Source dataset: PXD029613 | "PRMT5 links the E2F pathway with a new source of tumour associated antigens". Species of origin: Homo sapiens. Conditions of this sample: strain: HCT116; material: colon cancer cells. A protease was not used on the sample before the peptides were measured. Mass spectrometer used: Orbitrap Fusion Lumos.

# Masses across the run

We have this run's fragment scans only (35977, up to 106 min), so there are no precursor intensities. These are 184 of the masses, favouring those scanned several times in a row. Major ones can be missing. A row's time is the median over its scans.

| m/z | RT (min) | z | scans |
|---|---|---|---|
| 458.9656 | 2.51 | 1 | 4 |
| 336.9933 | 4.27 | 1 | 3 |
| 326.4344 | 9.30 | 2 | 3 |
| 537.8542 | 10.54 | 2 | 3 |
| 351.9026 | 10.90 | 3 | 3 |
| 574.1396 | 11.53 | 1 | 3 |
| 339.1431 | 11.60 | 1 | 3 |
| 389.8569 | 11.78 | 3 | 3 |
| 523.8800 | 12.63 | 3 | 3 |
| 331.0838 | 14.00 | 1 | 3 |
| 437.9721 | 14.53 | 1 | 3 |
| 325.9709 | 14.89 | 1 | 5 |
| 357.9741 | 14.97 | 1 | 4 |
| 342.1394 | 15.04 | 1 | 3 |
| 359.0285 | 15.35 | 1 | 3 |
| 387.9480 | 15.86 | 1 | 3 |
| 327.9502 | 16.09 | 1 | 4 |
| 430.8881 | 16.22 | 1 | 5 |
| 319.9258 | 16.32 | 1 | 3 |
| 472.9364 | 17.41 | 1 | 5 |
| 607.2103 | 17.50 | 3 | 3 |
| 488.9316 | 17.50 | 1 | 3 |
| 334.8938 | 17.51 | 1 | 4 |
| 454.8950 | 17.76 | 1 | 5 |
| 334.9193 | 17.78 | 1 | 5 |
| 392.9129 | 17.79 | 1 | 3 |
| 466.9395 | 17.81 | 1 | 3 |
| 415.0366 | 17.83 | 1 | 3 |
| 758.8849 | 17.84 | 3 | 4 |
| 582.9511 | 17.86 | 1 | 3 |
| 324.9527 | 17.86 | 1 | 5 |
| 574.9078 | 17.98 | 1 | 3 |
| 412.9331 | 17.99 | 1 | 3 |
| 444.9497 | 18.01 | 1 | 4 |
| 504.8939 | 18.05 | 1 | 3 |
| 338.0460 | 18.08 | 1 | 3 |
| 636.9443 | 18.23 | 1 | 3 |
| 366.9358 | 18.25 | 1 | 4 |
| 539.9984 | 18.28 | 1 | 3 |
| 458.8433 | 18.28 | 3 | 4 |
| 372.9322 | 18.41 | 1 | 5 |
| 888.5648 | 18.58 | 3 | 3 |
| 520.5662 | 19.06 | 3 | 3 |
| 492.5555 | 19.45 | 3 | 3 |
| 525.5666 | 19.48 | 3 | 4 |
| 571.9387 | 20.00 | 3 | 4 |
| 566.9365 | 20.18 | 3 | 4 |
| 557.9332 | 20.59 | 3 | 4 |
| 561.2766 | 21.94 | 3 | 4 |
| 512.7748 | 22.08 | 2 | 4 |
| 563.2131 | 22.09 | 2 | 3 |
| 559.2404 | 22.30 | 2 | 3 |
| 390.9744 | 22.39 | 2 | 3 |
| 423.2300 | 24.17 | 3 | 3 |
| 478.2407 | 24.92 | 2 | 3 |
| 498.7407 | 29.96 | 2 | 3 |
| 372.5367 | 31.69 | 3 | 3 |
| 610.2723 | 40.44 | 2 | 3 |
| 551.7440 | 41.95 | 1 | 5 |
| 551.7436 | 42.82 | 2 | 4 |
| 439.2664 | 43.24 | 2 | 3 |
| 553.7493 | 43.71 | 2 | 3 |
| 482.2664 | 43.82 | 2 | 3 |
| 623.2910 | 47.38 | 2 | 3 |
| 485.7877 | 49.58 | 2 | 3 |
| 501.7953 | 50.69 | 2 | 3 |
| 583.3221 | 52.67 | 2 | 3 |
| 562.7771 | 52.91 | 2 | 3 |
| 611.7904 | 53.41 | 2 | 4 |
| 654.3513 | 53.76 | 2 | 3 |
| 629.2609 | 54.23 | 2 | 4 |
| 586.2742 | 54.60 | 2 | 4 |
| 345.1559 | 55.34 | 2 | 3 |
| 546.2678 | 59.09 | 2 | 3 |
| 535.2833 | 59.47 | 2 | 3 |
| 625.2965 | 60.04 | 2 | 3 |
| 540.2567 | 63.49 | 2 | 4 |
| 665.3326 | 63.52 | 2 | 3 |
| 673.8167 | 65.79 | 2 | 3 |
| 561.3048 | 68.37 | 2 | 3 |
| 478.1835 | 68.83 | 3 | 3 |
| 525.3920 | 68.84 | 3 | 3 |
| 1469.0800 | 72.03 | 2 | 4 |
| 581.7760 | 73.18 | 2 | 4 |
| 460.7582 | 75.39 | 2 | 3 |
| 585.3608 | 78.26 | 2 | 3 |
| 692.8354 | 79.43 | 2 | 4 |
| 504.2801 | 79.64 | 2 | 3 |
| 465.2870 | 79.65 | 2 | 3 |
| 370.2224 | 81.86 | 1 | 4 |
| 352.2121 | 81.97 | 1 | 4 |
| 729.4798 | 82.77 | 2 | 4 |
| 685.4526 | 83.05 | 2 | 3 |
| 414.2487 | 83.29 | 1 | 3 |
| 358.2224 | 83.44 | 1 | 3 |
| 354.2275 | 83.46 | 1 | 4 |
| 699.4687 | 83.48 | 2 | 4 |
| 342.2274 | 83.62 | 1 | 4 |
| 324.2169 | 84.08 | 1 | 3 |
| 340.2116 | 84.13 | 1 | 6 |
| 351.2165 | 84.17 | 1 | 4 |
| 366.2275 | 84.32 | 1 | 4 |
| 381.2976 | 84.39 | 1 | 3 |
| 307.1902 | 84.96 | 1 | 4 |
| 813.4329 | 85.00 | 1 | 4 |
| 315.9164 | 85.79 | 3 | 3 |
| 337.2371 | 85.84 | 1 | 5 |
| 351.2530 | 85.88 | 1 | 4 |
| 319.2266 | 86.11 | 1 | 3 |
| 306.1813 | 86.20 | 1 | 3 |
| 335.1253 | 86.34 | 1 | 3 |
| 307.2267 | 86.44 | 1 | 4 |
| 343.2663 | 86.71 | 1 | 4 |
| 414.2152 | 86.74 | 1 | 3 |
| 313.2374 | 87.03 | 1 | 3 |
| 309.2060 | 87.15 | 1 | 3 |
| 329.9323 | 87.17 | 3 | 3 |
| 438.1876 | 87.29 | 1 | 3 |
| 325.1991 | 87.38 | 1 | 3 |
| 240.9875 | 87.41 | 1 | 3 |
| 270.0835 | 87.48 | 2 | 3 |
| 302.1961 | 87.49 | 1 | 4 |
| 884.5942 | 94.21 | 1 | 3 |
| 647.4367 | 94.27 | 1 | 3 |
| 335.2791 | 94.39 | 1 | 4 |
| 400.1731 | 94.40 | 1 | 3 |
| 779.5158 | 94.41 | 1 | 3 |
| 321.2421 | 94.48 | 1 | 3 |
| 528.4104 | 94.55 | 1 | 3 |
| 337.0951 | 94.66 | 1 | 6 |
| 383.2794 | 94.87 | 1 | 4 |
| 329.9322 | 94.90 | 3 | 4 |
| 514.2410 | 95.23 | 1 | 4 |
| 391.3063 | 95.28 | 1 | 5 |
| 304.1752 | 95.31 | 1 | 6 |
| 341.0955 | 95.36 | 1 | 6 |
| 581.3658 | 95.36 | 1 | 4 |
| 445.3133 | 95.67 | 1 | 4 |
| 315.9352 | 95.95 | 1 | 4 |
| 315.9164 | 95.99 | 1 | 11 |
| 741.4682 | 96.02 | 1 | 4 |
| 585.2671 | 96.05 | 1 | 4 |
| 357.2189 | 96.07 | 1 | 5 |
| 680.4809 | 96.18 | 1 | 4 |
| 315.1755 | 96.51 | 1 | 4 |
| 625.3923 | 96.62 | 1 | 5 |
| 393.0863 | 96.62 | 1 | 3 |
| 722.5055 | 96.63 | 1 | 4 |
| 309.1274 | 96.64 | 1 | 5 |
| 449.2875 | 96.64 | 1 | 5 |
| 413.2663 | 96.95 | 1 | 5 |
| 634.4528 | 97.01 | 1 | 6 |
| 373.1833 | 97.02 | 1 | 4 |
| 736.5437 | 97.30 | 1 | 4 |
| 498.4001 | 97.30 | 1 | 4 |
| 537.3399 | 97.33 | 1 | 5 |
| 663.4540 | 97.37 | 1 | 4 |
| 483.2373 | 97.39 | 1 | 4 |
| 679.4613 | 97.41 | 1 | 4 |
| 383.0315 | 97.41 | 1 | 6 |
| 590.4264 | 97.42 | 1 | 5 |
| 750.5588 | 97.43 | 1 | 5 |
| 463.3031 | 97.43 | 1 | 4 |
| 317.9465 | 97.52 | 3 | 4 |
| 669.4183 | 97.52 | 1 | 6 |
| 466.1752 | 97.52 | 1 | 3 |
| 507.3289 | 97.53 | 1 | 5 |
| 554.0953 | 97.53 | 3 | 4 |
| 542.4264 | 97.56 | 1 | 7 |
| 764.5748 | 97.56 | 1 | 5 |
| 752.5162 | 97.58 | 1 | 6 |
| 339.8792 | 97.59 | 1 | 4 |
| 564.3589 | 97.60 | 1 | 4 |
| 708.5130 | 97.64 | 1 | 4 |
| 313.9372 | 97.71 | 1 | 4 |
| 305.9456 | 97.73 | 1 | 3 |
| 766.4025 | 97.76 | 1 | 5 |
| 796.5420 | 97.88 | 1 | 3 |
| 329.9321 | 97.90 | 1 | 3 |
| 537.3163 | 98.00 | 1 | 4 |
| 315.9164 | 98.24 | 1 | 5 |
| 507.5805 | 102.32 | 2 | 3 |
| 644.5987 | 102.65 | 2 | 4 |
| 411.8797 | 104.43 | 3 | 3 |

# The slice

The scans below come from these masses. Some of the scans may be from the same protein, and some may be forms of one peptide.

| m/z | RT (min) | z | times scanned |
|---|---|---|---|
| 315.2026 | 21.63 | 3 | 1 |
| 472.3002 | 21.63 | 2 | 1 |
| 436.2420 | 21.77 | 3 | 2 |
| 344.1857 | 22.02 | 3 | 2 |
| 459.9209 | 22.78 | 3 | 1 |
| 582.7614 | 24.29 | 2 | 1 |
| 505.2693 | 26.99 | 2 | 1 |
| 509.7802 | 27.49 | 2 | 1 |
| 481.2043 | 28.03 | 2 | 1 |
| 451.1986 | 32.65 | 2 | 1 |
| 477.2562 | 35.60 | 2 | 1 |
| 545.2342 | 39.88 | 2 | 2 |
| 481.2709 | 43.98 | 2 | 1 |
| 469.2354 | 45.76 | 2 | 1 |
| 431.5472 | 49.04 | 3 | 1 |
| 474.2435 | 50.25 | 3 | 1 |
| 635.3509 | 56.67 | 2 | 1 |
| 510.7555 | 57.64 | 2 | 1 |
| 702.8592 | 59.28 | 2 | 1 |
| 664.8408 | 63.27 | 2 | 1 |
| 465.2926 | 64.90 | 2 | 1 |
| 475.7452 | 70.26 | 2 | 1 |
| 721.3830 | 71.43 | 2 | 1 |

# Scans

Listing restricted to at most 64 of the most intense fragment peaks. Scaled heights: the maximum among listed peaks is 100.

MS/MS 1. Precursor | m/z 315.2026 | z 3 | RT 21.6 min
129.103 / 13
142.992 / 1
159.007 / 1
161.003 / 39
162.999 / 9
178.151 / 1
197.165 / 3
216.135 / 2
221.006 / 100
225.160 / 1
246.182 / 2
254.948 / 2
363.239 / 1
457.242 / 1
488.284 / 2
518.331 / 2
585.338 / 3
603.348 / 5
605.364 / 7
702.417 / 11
Assignment: KLPSGSKKV 90%
Protein: Large ribosomal subunit protein uL2 (RPL8, P62917)
Interpreted peaks: 225.160 = b2-NH3, 246.182 = y2, 518.331 = y5, 605.364 = y6, 702.417 = y7

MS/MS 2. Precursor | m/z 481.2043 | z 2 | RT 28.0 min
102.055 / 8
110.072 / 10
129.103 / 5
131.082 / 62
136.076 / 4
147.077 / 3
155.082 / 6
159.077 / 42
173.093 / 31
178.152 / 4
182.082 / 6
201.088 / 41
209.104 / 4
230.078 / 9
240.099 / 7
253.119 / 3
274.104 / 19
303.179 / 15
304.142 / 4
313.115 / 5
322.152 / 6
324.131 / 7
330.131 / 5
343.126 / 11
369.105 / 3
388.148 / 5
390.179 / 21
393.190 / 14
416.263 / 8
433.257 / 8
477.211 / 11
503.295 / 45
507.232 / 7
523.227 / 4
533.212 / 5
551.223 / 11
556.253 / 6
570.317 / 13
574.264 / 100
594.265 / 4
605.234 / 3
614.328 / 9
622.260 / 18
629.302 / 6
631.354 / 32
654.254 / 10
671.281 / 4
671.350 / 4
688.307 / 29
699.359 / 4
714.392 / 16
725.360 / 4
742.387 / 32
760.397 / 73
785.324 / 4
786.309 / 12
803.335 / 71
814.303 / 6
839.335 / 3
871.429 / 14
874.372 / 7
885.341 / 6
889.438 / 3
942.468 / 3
Assignment: SADNPSHAY 99%
Protein: Proton-associated sugar transporter A (SLC45A1, Q9Y2W3)
Interpreted peaks: 110.072 = imm(H), 131.082 = a2, 136.076 = imm(Y), 159.077 = b2, 182.082 = y1, 209.104 = internal HA, 230.078 = internal DN, 253.119 = y2, 274.104 = b3, 304.142 = internal PSH-H2O, 322.152 = internal PSH, 388.148 = b4, 390.179 = y3, 393.190 = internal PSHA, 477.211 = y4, 556.253 = y5-H2O, 574.264 = y5, 671.281 = y6-NH3, 688.307 = y6, 785.324 = y7-H2O, 786.309 = y7-NH3, 803.335 = y7, 874.372 = y8

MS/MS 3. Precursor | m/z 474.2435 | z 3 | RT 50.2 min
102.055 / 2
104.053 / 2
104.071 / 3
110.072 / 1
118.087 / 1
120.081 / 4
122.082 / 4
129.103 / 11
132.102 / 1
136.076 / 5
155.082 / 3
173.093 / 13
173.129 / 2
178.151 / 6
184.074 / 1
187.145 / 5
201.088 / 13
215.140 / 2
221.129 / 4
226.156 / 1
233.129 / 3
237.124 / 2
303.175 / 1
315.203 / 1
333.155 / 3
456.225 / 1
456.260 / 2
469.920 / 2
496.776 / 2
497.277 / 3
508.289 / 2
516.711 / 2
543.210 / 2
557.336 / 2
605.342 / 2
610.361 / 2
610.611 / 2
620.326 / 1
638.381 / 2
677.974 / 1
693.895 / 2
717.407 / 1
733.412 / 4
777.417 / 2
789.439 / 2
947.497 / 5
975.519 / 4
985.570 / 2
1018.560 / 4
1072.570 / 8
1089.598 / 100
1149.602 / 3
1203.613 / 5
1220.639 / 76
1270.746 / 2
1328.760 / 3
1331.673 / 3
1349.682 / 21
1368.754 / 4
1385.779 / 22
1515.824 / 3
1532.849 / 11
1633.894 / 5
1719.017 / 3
Assignment: AEMPWYQRRIA 99%
Protein: Regulator of microtubule dynamics protein 1 (RMDN1, Q96DB5)
Interpreted peaks: 102.055 = imm(E), 104.053 = imm(M), 136.076 = imm(Y), 173.093 = a2, 201.088 = b2, 496.776 = y7²⁺, 789.439 = y6-NH3, 975.519 = y7-NH3, 1072.570 = y8-NH3, 1089.598 = y8, 1203.613 = y9-NH3, 1220.639 = y9, 1331.673 = b10, 1349.682 = y10

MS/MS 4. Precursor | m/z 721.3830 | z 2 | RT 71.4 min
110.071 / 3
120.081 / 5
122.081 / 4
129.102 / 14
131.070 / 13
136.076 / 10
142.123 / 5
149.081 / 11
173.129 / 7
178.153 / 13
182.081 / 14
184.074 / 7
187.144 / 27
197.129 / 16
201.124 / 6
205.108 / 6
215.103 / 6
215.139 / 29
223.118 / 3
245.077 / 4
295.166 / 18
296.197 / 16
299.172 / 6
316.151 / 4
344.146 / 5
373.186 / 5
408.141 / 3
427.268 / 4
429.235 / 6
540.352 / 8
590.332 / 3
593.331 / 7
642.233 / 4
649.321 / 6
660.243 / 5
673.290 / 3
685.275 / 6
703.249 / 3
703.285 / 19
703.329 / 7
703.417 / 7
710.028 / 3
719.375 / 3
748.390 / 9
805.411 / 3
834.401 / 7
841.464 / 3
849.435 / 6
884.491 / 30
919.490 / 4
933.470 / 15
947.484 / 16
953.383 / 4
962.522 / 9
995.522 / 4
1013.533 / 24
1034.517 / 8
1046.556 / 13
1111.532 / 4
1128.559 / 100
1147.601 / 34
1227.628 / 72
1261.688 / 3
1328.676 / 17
Assignment: LTVDEYKIGQLY 99%
Protein: Cytoplasmic phosphatidylinositol transfer protein 1 (PITPNC1, Q9UKF7)
Interpreted peaks: 136.076 = imm(Y), 173.129 = internal TV-CO, 182.081 = y1, 187.144 = a2, 197.129 = b2-H2O, 201.124 = internal TV, 215.103 = internal VD, 215.139 = b2, 245.077 = internal DE, 295.166 = y2, 296.197 = b3-H2O, 299.172 = internal IGQ, 316.151 = internal TVD, 344.146 = internal VDE, 408.141 = internal DEY, 427.268 = internal KIGQ, 429.235 = b4, 593.331 = y5, 703.329 = b6-H2O, 849.435 = b7, 884.491 = y7, 962.522 = b8, 995.522 = y8-H2O, 1013.533 = y8, 1111.532 = y9-NH3, 1128.559 = y9, 1147.601 = b10, 1227.628 = y10, 1328.676 = y11

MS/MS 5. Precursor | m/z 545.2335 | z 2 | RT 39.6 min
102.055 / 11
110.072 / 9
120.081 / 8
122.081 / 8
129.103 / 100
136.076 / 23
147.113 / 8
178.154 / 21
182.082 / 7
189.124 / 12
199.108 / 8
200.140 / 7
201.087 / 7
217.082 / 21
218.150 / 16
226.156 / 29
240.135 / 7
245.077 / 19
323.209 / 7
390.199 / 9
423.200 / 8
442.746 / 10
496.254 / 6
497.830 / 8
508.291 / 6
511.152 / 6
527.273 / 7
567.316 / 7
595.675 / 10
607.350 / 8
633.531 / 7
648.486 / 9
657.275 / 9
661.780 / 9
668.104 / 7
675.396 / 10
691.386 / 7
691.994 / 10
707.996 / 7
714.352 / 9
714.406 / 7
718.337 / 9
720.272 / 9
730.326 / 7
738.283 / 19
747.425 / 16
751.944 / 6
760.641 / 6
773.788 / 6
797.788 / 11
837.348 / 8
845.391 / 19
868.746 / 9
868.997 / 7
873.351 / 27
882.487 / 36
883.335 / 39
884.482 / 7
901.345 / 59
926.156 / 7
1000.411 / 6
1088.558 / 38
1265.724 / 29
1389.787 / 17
Assignment: DEMM(+15.99)KSYVA 95%
Protein: DNA-dependent protein kinase catalytic subunit (PRKDC, P78527)
Interpreted peaks: 102.055 = imm(E), 136.076 = imm(Y), 189.124 = y2, 217.082 = a2, 245.077 = b2, 423.200 = y7²⁺, 567.316 = y5, 714.352 = y6, 720.272 = b6-H2O, 738.283 = b6, 837.348 = b7-CH4SO, 845.391 = y7, 873.351 = a7, 883.335 = b7-H2O, 901.345 = b7, 1000.411 = b8

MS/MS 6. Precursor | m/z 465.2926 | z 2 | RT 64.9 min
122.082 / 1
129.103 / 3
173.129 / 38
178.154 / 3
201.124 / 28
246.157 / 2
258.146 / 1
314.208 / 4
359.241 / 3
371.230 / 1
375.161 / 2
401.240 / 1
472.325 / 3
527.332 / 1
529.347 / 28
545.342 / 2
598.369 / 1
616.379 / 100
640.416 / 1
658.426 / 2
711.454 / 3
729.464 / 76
Assignment: SLISGIIRA 99%
Protein: mRNA export factor GLE1 (GLE1, Q53GS7)
Interpreted peaks: 173.129 = a2, 201.124 = b2, 246.157 = y2, 258.146 = internal ISG, 314.208 = b3, 359.241 = y3, 371.230 = internal LISG, 401.240 = b4, 472.325 = y4, 529.347 = y5, 598.369 = y6-H2O, 616.379 = y6, 711.454 = y7-H2O, 729.464 = y7

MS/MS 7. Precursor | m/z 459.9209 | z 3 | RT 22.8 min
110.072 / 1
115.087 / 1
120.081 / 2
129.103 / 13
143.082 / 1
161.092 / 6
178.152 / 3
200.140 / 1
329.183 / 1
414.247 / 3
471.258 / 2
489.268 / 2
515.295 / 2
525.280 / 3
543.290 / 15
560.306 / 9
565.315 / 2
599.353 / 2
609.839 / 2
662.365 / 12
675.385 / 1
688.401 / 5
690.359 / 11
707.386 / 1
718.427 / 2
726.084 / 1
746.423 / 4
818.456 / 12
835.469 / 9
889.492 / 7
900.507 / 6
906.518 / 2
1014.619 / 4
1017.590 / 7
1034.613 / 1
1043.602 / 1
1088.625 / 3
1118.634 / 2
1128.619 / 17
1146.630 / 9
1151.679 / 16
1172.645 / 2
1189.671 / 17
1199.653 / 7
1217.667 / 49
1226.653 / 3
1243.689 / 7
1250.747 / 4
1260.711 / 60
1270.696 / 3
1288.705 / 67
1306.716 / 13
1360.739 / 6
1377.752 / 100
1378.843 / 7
Assignment: REKEFKAKEAAA 99%
Protein: V-type proton ATPase subunit G 1 (ATP6V1G1, O75348)
Interpreted peaks: 120.081 = imm(F), 143.082 = y2-H2O, 161.092 = y2, 200.140 = internal KA, 329.183 = internal AKE, 414.247 = b3, 471.258 = y5-H2O, 489.268 = y5, 515.295 = a4, 525.280 = b4-H2O, 543.290 = b4, 560.306 = y6, 662.365 = a5, 688.401 = y7, 690.359 = b5, 818.456 = b6, 835.469 = y8, 889.492 = b7, 1017.590 = b8, 1118.634 = a9, 1128.619 = b9-H2O, 1146.630 = b9, 1189.671 = a10, 1199.653 = b10-H2O, 1217.667 = b10, 1260.711 = a11, 1270.696 = b11-H2O, 1288.705 = b11, 1377.752 = p

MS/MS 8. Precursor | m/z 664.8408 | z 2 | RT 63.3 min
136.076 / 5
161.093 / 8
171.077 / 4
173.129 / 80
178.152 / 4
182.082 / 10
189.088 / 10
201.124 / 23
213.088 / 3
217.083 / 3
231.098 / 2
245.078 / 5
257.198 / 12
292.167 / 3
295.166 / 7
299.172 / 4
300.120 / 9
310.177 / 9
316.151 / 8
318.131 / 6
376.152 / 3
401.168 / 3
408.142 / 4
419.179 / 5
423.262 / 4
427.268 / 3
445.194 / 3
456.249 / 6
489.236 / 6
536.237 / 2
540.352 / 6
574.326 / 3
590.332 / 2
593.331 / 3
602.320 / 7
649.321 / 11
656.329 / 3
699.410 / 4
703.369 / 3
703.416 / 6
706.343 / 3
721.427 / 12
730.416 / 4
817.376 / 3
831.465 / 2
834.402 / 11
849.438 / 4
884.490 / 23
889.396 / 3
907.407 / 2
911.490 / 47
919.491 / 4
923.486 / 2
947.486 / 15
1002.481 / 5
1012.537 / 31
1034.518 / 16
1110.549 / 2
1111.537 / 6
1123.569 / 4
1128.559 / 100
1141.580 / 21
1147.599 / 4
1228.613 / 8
Relative to scan 4, the neutral mass is about 113.08 Da lighter. The peaks in common include that scan's y1, y2, y5, y7 and y9. Shifted by that mass: scan 4's b4 to 316.151 (b3 here), b8 to 849.438 (b7 here), b10 to 1034.518 (b9 here).
Assignment: TVDEYKIGQLY 99%
Protein: Cytoplasmic phosphatidylinositol transfer protein 1 (PITPNC1, Q9UKF7)
Interpreted peaks: 136.076 = imm(Y), 173.129 = a2, 182.082 = y1, 201.124 = b2, 217.083 = internal DE-CO, 245.078 = internal DE, 292.167 = internal YK, 295.166 = y2, 299.172 = internal IGQ, 316.151 = b3, 408.142 = internal DEY, 427.268 = internal KIGQ, 445.194 = b4, 536.237 = internal DEYK, 593.331 = y5, 656.329 = p-NH3²⁺, 721.427 = y6, 849.438 = b7, 884.490 = y7, 1034.518 = b9, 1110.549 = y9-H2O, 1111.537 = y9-NH3, 1128.559 = y9, 1147.599 = b10
Probable second peptide in the scan: TSETPDYLLKY, charge 2, m/z 665.33; its peaks: 189.088 = b2, 310.177 = y2, 318.131 = b3, 419.179 = b4, 423.262 = y3, 699.410 = y5, 907.407 = b8, 911.490 = y7, 1012.537 = y8, 1141.580 = y9, 1228.613 = y10

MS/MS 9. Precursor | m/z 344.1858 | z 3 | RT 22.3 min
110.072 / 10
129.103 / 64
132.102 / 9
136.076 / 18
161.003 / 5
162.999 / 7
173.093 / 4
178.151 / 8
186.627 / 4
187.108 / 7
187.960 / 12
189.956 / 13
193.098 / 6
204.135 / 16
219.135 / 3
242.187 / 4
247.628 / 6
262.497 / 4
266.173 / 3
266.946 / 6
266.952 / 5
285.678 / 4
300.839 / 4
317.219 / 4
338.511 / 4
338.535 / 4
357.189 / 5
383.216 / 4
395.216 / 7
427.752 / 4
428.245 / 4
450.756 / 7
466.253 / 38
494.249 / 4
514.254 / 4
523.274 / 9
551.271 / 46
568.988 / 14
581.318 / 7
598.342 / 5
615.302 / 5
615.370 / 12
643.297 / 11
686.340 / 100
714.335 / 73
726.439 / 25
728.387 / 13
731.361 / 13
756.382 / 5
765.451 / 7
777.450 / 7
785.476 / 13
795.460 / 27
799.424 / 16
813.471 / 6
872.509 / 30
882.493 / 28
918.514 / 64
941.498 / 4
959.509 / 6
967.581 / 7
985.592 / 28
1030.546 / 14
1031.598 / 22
Assignment: AERHGYIKG 99%
Protein: Large ribosomal subunit protein uL2 (RPL8, P62917)
Interpreted peaks: 110.072 = imm(H), 136.076 = imm(Y), 173.093 = a2, 187.108 = y2-NH3, 204.135 = y2, 247.628 = b4²⁺, 317.219 = y3, 338.511 = p-NH3³⁺, 357.189 = b3, 466.253 = a4, 494.249 = b4, 514.254 = internal RHGY, 523.274 = a5, 551.271 = b5, 686.340 = a6, 714.335 = b6, 941.498 = y8-H2O, 959.509 = y8, 1030.546 = p

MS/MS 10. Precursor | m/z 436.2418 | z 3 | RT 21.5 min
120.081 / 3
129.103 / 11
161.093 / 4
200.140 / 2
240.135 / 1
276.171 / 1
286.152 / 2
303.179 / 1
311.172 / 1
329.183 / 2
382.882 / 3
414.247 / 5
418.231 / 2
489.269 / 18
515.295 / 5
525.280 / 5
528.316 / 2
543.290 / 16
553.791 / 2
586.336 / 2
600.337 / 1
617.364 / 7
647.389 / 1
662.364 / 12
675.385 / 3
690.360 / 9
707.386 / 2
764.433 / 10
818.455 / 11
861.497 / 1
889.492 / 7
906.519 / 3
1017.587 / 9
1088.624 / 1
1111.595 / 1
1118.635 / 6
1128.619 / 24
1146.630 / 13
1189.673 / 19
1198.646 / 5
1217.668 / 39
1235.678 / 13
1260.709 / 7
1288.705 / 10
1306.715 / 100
Compared with scan 7, this peptide measures about 71.04 Da lighter. The peaks in common include that scan's b4, b5, b6, b7, b8, b9, b10 and y2. Shifted by that mass: scan 7's y5 to 418.231 (y4 here), y6 to 489.269 (y5 here), y7 to 617.364 (y6 here), y8 to 764.433 (y7 here).
Assignment: REKEFKAKEAA 99%
Protein: V-type proton ATPase subunit G 1 (ATP6V1G1, O75348)
Interpreted peaks: 120.081 = imm(F), 161.093 = y2, 200.140 = internal KA, 276.171 = internal FK, 286.152 = b2, 311.172 = internal AKE-H2O, 329.183 = internal AKE, 414.247 = b3, 418.231 = y4, 489.269 = y5, 515.295 = a4, 525.280 = b4-H2O, 543.290 = b4, 600.337 = y6-NH3, 617.364 = y6, 662.364 = a5, 690.360 = b5, 764.433 = y7, 818.455 = b6, 861.497 = a7, 889.492 = b7, 1017.587 = b8, 1118.635 = a9, 1128.619 = b9-H2O, 1146.630 = b9, 1189.673 = a10, 1217.668 = b10, 1306.715 = p

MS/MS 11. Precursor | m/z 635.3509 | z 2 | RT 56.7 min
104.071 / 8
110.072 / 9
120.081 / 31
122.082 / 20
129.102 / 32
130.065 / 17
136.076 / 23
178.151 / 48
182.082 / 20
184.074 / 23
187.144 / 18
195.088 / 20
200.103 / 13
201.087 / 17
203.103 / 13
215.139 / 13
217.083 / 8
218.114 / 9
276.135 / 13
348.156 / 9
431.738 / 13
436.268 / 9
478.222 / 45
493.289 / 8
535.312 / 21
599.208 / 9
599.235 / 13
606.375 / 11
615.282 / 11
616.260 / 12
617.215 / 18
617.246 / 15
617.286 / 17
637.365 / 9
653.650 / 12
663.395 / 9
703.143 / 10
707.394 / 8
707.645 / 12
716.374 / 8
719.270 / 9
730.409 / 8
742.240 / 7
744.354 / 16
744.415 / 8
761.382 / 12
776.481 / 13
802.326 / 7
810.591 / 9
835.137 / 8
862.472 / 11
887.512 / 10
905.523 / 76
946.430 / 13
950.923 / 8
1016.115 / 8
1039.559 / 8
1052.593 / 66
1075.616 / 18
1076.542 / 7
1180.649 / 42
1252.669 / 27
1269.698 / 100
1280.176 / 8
Assignment: GHKLGLGLEFQA 99%
Protein: Non-selective voltage-gated ion channel VDAC1 (VDAC1, P21796)
Interpreted peaks: 110.072 = imm(H), 120.081 = imm(F), 195.088 = b2, 200.103 = y2-H2O, 201.087 = y2-NH3, 218.114 = y2, 348.156 = y3-NH3, 436.268 = b4, 493.289 = b5, 606.375 = b6, 663.395 = b7, 776.481 = b8, 887.512 = b9-H2O, 905.523 = b9, 1052.593 = b10, 1075.616 = y10, 1180.649 = b11, 1269.698 = p

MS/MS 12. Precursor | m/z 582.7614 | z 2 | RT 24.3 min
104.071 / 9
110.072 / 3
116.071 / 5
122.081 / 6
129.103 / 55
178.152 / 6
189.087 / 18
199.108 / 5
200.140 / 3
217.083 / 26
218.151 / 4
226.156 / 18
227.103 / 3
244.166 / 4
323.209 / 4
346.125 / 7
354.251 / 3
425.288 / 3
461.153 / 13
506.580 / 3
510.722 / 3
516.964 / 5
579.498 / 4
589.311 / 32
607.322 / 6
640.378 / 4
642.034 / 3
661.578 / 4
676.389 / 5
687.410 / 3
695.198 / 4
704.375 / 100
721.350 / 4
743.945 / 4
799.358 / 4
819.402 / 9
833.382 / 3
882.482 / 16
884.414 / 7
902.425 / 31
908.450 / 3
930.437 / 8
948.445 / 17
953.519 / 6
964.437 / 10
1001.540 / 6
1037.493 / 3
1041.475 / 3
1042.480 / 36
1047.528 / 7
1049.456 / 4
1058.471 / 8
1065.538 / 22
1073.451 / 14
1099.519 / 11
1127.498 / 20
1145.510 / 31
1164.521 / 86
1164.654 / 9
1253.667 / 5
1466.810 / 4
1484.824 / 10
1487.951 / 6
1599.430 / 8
Assignment: SEEDPPEHKP 99%
Protein: Trimethylguanosine synthase (TGS1, Q96RS0)
Interpreted peaks: 110.072 = imm(H), 116.071 = y1, 189.087 = a2, 217.083 = b2, 226.156 = y2-H2O, 244.166 = y2, 346.125 = b3, 461.153 = b4, 589.311 = y5-H2O, 607.322 = y5, 704.375 = y6, 819.402 = y7, 930.437 = y8-H2O, 948.445 = y8, 1049.456 = b9, 1164.521 = p

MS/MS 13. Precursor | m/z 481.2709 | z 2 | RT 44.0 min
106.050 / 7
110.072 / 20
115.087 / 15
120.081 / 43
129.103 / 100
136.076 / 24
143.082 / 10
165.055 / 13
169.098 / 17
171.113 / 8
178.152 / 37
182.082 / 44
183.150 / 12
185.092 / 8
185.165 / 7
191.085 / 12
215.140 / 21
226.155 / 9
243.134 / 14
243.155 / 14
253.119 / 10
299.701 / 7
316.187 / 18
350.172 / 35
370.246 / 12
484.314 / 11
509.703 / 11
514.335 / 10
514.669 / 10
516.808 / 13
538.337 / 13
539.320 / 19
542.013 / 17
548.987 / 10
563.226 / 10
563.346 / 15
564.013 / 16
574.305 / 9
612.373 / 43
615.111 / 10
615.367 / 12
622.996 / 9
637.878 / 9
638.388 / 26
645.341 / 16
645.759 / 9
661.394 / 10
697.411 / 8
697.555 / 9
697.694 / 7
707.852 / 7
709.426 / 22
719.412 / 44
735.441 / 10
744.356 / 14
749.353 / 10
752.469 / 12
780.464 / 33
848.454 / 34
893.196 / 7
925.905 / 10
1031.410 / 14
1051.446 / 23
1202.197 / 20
Assignment: LEKLQPAY 99%
Protein: Eukaryotic translation initiation factor 2D (EIF2D, P41214)
Interpreted peaks: 136.076 = imm(Y), 182.082 = y1, 215.140 = a2, 243.134 = b2, 253.119 = y2, 350.172 = y3, 370.246 = internal KLQ, 484.314 = b4, 612.373 = b5, 709.426 = b6, 719.412 = y6, 752.469 = a7, 780.464 = b7, 848.454 = y7

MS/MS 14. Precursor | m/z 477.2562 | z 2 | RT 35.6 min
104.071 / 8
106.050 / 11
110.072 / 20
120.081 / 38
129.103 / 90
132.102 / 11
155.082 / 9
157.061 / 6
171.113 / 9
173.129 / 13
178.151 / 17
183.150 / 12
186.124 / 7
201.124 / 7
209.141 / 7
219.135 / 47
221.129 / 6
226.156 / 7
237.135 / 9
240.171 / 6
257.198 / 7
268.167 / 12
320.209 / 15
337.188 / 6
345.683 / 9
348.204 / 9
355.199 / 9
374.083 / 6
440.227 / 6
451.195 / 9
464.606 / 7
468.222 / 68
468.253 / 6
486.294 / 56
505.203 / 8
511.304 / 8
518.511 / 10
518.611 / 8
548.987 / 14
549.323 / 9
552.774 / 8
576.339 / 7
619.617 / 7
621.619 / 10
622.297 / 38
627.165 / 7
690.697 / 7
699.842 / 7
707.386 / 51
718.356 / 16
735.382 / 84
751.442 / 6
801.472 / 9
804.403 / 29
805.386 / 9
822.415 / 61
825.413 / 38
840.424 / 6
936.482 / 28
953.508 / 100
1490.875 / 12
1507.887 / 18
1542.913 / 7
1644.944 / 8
Assignment: KSDHPGISI 99%
Protein: FACT complex subunit SSRP1 (SSRP1, Q08945)
Interpreted peaks: 110.072 = imm(H), 132.102 = y1, 155.082 = internal PG, 171.113 = internal GI, 201.124 = y2-H2O, 219.135 = y2, 268.167 = internal PGI, 355.199 = internal PGIS, 440.227 = a4, 451.195 = b4-NH3, 468.222 = b4, 468.253 = p-H2O²⁺, 486.294 = y5, 622.297 = b6, 707.386 = a7, 718.356 = b7-NH3, 735.382 = b7, 804.403 = b8-H2O, 805.386 = b8-NH3, 822.415 = b8, 825.413 = y8, 953.508 = p

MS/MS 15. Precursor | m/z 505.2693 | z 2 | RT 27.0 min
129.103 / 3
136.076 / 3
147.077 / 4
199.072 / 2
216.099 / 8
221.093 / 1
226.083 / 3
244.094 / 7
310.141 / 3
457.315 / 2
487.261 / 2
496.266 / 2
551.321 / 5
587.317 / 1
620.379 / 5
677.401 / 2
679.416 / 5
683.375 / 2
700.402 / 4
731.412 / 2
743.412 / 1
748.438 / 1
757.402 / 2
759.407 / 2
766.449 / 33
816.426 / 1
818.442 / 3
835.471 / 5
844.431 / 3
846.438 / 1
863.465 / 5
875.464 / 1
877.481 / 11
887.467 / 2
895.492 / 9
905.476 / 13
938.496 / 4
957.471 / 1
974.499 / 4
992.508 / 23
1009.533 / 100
Assignment: NESKKLYGA 99%
Protein: GMP synthase [glutamine-hydrolyzing] (GMPS, P49915)
Interpreted peaks: 136.076 = imm(Y), 147.077 = y2, 216.099 = a2, 226.083 = b2-H2O, 244.094 = b2, 310.141 = y3, 457.315 = internal SKKL, 496.266 = p-H2O²⁺, 551.321 = y5, 587.317 = b5, 679.416 = y6, 683.375 = b6-NH3, 700.402 = b6, 748.438 = y7-H2O, 766.449 = y7, 835.471 = a7, 846.438 = b7-NH3, 863.465 = b7, 877.481 = y8-H2O, 895.492 = y8, 1009.533 = p

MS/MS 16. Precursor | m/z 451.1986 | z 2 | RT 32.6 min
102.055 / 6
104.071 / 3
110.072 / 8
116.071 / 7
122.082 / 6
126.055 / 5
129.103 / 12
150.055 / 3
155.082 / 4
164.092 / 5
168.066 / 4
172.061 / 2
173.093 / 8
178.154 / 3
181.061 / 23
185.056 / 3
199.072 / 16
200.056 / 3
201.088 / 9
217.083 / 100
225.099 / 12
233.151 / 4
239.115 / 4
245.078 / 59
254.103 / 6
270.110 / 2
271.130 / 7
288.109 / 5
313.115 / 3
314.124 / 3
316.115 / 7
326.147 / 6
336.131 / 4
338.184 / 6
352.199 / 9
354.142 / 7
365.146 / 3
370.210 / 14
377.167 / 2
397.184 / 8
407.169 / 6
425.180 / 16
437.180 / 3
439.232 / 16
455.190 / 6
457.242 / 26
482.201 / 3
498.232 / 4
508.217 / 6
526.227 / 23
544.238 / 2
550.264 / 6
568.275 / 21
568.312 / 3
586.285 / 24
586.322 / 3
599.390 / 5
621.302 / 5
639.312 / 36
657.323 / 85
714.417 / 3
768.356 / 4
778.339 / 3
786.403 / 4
Assignment: DEAESHTL 99%
Protein: Spermine oxidase (SMOX, Q9NWM0)
Interpreted peaks: 102.055 = imm(E), 110.072 = imm(H), 173.093 = internal EA-CO, 201.088 = internal EA, 217.083 = a2, 225.099 = internal SH, 233.151 = y2, 239.115 = internal HT, 245.078 = b2, 316.115 = b3, 326.147 = internal SHT, 336.131 = internal ESH-H2O, 352.199 = y3-H2O, 354.142 = internal ESH, 370.210 = y3, 425.180 = internal AESH, 439.232 = y4-H2O, 455.190 = internal ESHT, 457.242 = y4, 568.275 = y5-H2O, 586.285 = y5, 639.312 = y6-H2O, 657.323 = y6, 768.356 = y7-H2O

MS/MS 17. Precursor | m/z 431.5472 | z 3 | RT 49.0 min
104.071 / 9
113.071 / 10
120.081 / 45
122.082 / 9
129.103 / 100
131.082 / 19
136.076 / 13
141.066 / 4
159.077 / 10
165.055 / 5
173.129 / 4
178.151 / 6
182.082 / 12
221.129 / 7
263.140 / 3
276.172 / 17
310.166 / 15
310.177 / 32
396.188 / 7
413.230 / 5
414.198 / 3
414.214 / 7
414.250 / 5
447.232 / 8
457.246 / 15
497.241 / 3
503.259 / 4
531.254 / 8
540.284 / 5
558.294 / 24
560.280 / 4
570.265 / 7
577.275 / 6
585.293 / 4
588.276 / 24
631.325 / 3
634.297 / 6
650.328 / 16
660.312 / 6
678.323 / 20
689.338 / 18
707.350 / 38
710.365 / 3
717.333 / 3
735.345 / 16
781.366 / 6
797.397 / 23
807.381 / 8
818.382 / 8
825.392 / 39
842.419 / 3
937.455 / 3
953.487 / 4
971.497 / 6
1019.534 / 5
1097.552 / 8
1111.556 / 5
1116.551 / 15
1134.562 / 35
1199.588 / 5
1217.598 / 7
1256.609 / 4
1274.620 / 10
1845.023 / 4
Assignment: GTDRTGFTFKY 99%
Protein: DNA replication licensing factor MCM5 (MCM5, P33992)
Interpreted peaks: 120.081 = imm(F), 131.082 = a2, 136.076 = imm(Y), 141.066 = b2-H2O, 159.077 = b2, 182.082 = y1, 310.177 = y2, 457.246 = y3, 503.259 = a5, 531.254 = b5, 540.284 = y4-H2O, 558.294 = y4, 560.280 = a6, 570.265 = b6-H2O, 588.276 = b6, 707.350 = a7, 717.333 = b7-H2O, 735.345 = b7, 818.382 = b8-H2O, 1019.534 = y8, 1111.556 = b10, 1116.551 = y9-H2O, 1134.562 = y9, 1217.598 = y10-H2O

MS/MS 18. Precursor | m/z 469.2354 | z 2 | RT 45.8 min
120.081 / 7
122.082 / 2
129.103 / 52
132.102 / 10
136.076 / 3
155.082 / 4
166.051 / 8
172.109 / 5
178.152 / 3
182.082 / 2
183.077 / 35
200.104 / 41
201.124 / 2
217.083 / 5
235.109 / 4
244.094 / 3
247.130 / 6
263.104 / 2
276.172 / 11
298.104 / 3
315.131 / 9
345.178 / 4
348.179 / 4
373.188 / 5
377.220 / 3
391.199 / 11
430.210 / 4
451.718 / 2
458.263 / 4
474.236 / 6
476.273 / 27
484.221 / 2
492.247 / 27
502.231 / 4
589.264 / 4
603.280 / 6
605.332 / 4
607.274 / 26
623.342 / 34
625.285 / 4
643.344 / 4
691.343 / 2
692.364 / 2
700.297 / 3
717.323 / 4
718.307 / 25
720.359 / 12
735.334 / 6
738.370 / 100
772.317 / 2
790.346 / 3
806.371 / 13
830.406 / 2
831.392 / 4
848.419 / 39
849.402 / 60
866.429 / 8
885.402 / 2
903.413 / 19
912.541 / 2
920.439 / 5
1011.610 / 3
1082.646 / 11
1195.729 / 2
Assignment: AQDFKTDL 99%
Protein: Histone H3.3 (H3-3A, P84243) (or a close relative)
Interpreted peaks: 120.081 = imm(F), 132.102 = y1, 172.109 = a2, 183.077 = b2-NH3, 200.104 = b2, 217.083 = internal TD, 235.109 = internal DF-CO, 244.094 = internal QD, 247.130 = y2, 263.104 = internal DF, 276.172 = internal FK, 298.104 = b3-NH3, 315.131 = b3, 345.178 = internal KTD, 348.179 = y3, 377.220 = internal FKT, 391.199 = internal DFK, 458.263 = y4-H2O, 476.273 = y4, 492.247 = internal DFKT, 605.332 = y5-H2O, 623.342 = y5, 691.343 = b6, 720.359 = y6-H2O, 738.370 = y6, 806.371 = b7, 848.419 = y7-H2O, 849.402 = y7-NH3, 866.429 = y7

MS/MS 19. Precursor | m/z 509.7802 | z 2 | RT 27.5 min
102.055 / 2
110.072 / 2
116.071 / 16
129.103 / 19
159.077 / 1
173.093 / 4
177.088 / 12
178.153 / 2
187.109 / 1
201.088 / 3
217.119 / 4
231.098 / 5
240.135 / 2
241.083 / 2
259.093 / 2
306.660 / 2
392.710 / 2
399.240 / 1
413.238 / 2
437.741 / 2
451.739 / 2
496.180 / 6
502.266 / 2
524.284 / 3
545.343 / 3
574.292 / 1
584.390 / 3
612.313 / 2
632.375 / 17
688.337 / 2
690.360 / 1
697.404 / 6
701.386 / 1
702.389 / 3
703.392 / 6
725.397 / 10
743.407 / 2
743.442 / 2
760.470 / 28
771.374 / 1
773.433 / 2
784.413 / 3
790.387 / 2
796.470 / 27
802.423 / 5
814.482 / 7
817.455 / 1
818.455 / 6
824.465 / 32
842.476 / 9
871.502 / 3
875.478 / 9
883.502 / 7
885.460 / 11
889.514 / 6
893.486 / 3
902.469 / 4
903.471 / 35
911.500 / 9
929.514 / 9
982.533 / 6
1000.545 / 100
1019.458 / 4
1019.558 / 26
Assignment: EEKSRLVSA 99%
Protein: Glutamate decarboxylase 1 (GAD1, Q99259)
Interpreted peaks: 102.055 = a1, 159.077 = y2-H2O, 177.088 = y2, 231.098 = a2, 241.083 = b2-H2O, 259.093 = b2, 306.660 = b5-H2O²⁺, 545.343 = y5, 612.313 = b5-H2O, 632.375 = y6, 725.397 = b6-H2O, 743.407 = b6, 743.442 = y7-NH3, 760.470 = y7, 814.482 = a7, 824.465 = b7-H2O, 842.476 = b7, 871.502 = y8-H2O, 889.514 = y8, 911.500 = b8-H2O, 929.514 = b8

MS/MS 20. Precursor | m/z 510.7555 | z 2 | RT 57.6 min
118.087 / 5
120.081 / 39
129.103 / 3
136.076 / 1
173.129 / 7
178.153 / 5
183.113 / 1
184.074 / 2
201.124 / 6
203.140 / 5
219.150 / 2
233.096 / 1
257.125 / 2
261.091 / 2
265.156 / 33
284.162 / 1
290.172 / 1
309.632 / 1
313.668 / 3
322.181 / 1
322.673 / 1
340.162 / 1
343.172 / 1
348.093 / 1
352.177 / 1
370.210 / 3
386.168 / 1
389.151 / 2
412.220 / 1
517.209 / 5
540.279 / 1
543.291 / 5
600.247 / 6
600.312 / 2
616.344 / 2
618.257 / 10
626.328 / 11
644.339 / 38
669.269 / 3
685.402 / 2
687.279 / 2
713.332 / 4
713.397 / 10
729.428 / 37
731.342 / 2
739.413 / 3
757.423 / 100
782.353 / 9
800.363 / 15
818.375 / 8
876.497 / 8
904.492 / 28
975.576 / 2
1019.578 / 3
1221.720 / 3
Assignment: MEQQTLSIA 45% or MEQQTISIA 45%
Protein: DNA replication licensing factor MCM5 (MCM5, P33992) (or a close relative)
Interpreted peaks, assuming the first: 203.140 = y2, 233.096 = a2, 261.091 = b2, 290.172 = y3, 389.151 = b3, 517.209 = b4, 600.247 = b5-H2O, 618.257 = b5, 713.332 = b6-H2O, 731.342 = b6, 800.363 = b7-H2O, 818.375 = b7

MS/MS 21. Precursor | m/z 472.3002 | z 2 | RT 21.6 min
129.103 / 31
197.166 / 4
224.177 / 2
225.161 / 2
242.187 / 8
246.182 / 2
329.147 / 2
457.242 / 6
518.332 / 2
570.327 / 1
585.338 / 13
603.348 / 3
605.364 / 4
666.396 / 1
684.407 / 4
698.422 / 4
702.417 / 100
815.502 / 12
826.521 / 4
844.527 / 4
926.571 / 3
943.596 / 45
Same neutral mass as scan 1, in a different charge state and at about the same time. Recurring here: scan 1's y2, y5, y6 and y7.
Assignment: KLPSGSKKV 99%
Protein: Large ribosomal subunit protein uL2 (RPL8, P62917)
Interpreted peaks: 224.177 = b2-H2O, 225.161 = b2-NH3, 242.187 = b2, 246.182 = y2, 329.147 = internal PSGS, 457.242 = internal PSGSK, 518.332 = y5, 570.327 = b6, 585.338 = internal PSGSKK, 605.364 = y6, 684.407 = y7-H2O, 698.422 = b7, 702.417 = y7, 815.502 = y8, 826.521 = b8, 943.596 = p

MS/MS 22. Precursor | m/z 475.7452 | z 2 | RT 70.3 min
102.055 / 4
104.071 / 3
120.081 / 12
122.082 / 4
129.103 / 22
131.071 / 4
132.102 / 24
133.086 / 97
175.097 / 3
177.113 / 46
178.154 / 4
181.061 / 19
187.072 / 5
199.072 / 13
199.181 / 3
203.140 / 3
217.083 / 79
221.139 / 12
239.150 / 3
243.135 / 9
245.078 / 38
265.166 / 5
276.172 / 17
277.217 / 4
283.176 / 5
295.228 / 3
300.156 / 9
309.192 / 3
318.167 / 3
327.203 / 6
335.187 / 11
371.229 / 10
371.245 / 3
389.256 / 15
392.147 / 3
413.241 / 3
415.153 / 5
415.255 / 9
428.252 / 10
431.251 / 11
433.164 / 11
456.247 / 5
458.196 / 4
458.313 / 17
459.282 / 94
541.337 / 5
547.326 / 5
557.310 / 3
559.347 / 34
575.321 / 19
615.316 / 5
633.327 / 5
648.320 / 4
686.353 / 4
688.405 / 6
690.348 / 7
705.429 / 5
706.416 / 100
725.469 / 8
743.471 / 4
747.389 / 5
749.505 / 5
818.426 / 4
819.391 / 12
Assignment: DEFKIGEL 99%
Protein: DNA-dependent protein kinase catalytic subunit (PRKDC, P78527)
Interpreted peaks: 102.055 = imm(E), 120.081 = imm(F), 132.102 = y1, 187.072 = internal GE, 217.083 = a2, 243.135 = y2-H2O, 245.078 = b2, 276.172 = internal FK, 300.156 = y3-H2O, 318.167 = y3, 389.256 = internal FKI, 392.147 = b3, 413.241 = y4-H2O, 428.252 = internal KIGE, 431.251 = y4, 541.337 = y5-H2O, 559.347 = y5, 615.316 = b5-H2O, 633.327 = b5, 688.405 = y6-H2O, 690.348 = b6, 706.416 = y6, 818.426 = y7-NH3, 819.391 = b7

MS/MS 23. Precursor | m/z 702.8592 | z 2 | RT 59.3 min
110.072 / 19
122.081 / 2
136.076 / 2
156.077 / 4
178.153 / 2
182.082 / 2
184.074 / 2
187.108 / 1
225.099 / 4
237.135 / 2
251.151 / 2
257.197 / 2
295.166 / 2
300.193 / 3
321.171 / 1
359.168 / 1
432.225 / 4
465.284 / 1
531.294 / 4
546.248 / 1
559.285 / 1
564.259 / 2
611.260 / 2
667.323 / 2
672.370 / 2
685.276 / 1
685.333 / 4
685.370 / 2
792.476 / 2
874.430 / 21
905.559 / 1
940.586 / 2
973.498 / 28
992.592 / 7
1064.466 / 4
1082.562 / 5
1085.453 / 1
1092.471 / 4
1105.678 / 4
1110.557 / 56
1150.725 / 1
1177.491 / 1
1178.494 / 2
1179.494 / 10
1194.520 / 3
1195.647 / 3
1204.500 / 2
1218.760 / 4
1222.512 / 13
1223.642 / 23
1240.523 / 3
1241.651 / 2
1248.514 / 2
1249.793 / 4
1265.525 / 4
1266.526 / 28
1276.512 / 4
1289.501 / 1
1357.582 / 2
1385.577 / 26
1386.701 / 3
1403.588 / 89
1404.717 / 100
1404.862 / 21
Assignment: RSDTVLSDVHLY 99%
Protein: Methyltransferase-like protein 22 (METTL22, Q9BUU2)
Interpreted peaks: 110.072 = imm(H), 136.076 = imm(Y), 182.082 = y1, 295.166 = y2, 300.193 = internal VLS, 359.168 = b3, 432.225 = y3, 531.294 = y4, 559.285 = b5, 672.370 = b6, 874.430 = b8, 973.498 = b9, 1082.562 = a10, 1110.557 = b10, 1195.647 = a11, 1223.642 = b11, 1404.717 = p

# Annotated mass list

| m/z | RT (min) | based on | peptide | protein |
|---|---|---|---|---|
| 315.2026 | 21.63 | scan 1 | KLPSGSKKV | RPL8 |
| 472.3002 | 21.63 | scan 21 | KLPSGSKKV | RPL8 |
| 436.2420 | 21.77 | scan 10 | REKEFKAKEAA | ATP6V1G1 |
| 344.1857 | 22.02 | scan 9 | AERHGYIKG | RPL8 |
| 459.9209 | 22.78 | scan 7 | REKEFKAKEAAA | ATP6V1G1 |
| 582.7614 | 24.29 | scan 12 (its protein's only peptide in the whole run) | SEEDPPEHKP | TGS1 (rests on one peptide) |
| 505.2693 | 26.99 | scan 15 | NESKKLYGA | GMPS |
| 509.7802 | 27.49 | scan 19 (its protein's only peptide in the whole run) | EEKSRLVSA | GAD1 (rests on one peptide) |
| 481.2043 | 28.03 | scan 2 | SADNPSHAY | SLC45A1 |
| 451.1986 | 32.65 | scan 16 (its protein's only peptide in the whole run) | DEAESHTL | SMOX (rests on one peptide) |
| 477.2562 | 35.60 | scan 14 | KSDHPGISI | SSRP1 |
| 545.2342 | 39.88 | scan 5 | DEMM(+15.99)KSYVA | PRKDC |
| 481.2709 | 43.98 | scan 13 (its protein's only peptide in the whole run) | LEKLQPAY | EIF2D (rests on one peptide) |
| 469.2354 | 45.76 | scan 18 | AQDFKTDL | H3-3A (or a close relative) |
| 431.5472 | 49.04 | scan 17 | GTDRTGFTFKY | MCM5 |
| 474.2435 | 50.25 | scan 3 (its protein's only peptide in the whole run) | AEMPWYQRRIA | RMDN1 (rests on one peptide) |
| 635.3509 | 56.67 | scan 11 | GHKLGLGLEFQA | VDAC1 |
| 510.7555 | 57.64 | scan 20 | MEQQTLSIA (I or L uncertain) | MCM5 (or a close relative) |
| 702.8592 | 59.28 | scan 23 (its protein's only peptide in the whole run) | RSDTVLSDVHLY | METTL22 (rests on one peptide) |
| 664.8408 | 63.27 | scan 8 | TVDEYKIGQLY | PITPNC1 |
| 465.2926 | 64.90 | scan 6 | SLISGIIRA | GLE1 |
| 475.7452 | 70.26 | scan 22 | DEFKIGEL | PRKDC |
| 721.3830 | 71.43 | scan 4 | LTVDEYKIGQLY | PITPNC1 |

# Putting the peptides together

- Scans 1, 9 and 21: 2 peptides of Large ribosomal subunit protein uL2 (RPL8, P62917). These scans cover residues 35-43 and 149-157 of its 257 residues.
- Scans 4 and 8: 2 peptides of Cytoplasmic phosphatidylinositol transfer protein 1 (PITPNC1, Q9UKF7). These scans cover residues 12-23 of its 332 residues.
- Scans 5 and 22: 2 peptides of DNA-dependent protein kinase catalytic subunit (PRKDC, P78527). These scans cover residues 145-152 and 877-885 of its 4128 residues.
- Scans 7 and 10: 2 peptides of V-type proton ATPase subunit G 1 (ATP6V1G1, O75348). These scans cover residues 51-62 of its 118 residues.
- Scans 17 and 20: 2 peptides of DNA replication licensing factor MCM5 (MCM5, P33992). These scans cover residues 45-55 and 462-470 of its 734 residues. 1 of the peptides could also come from a close relative.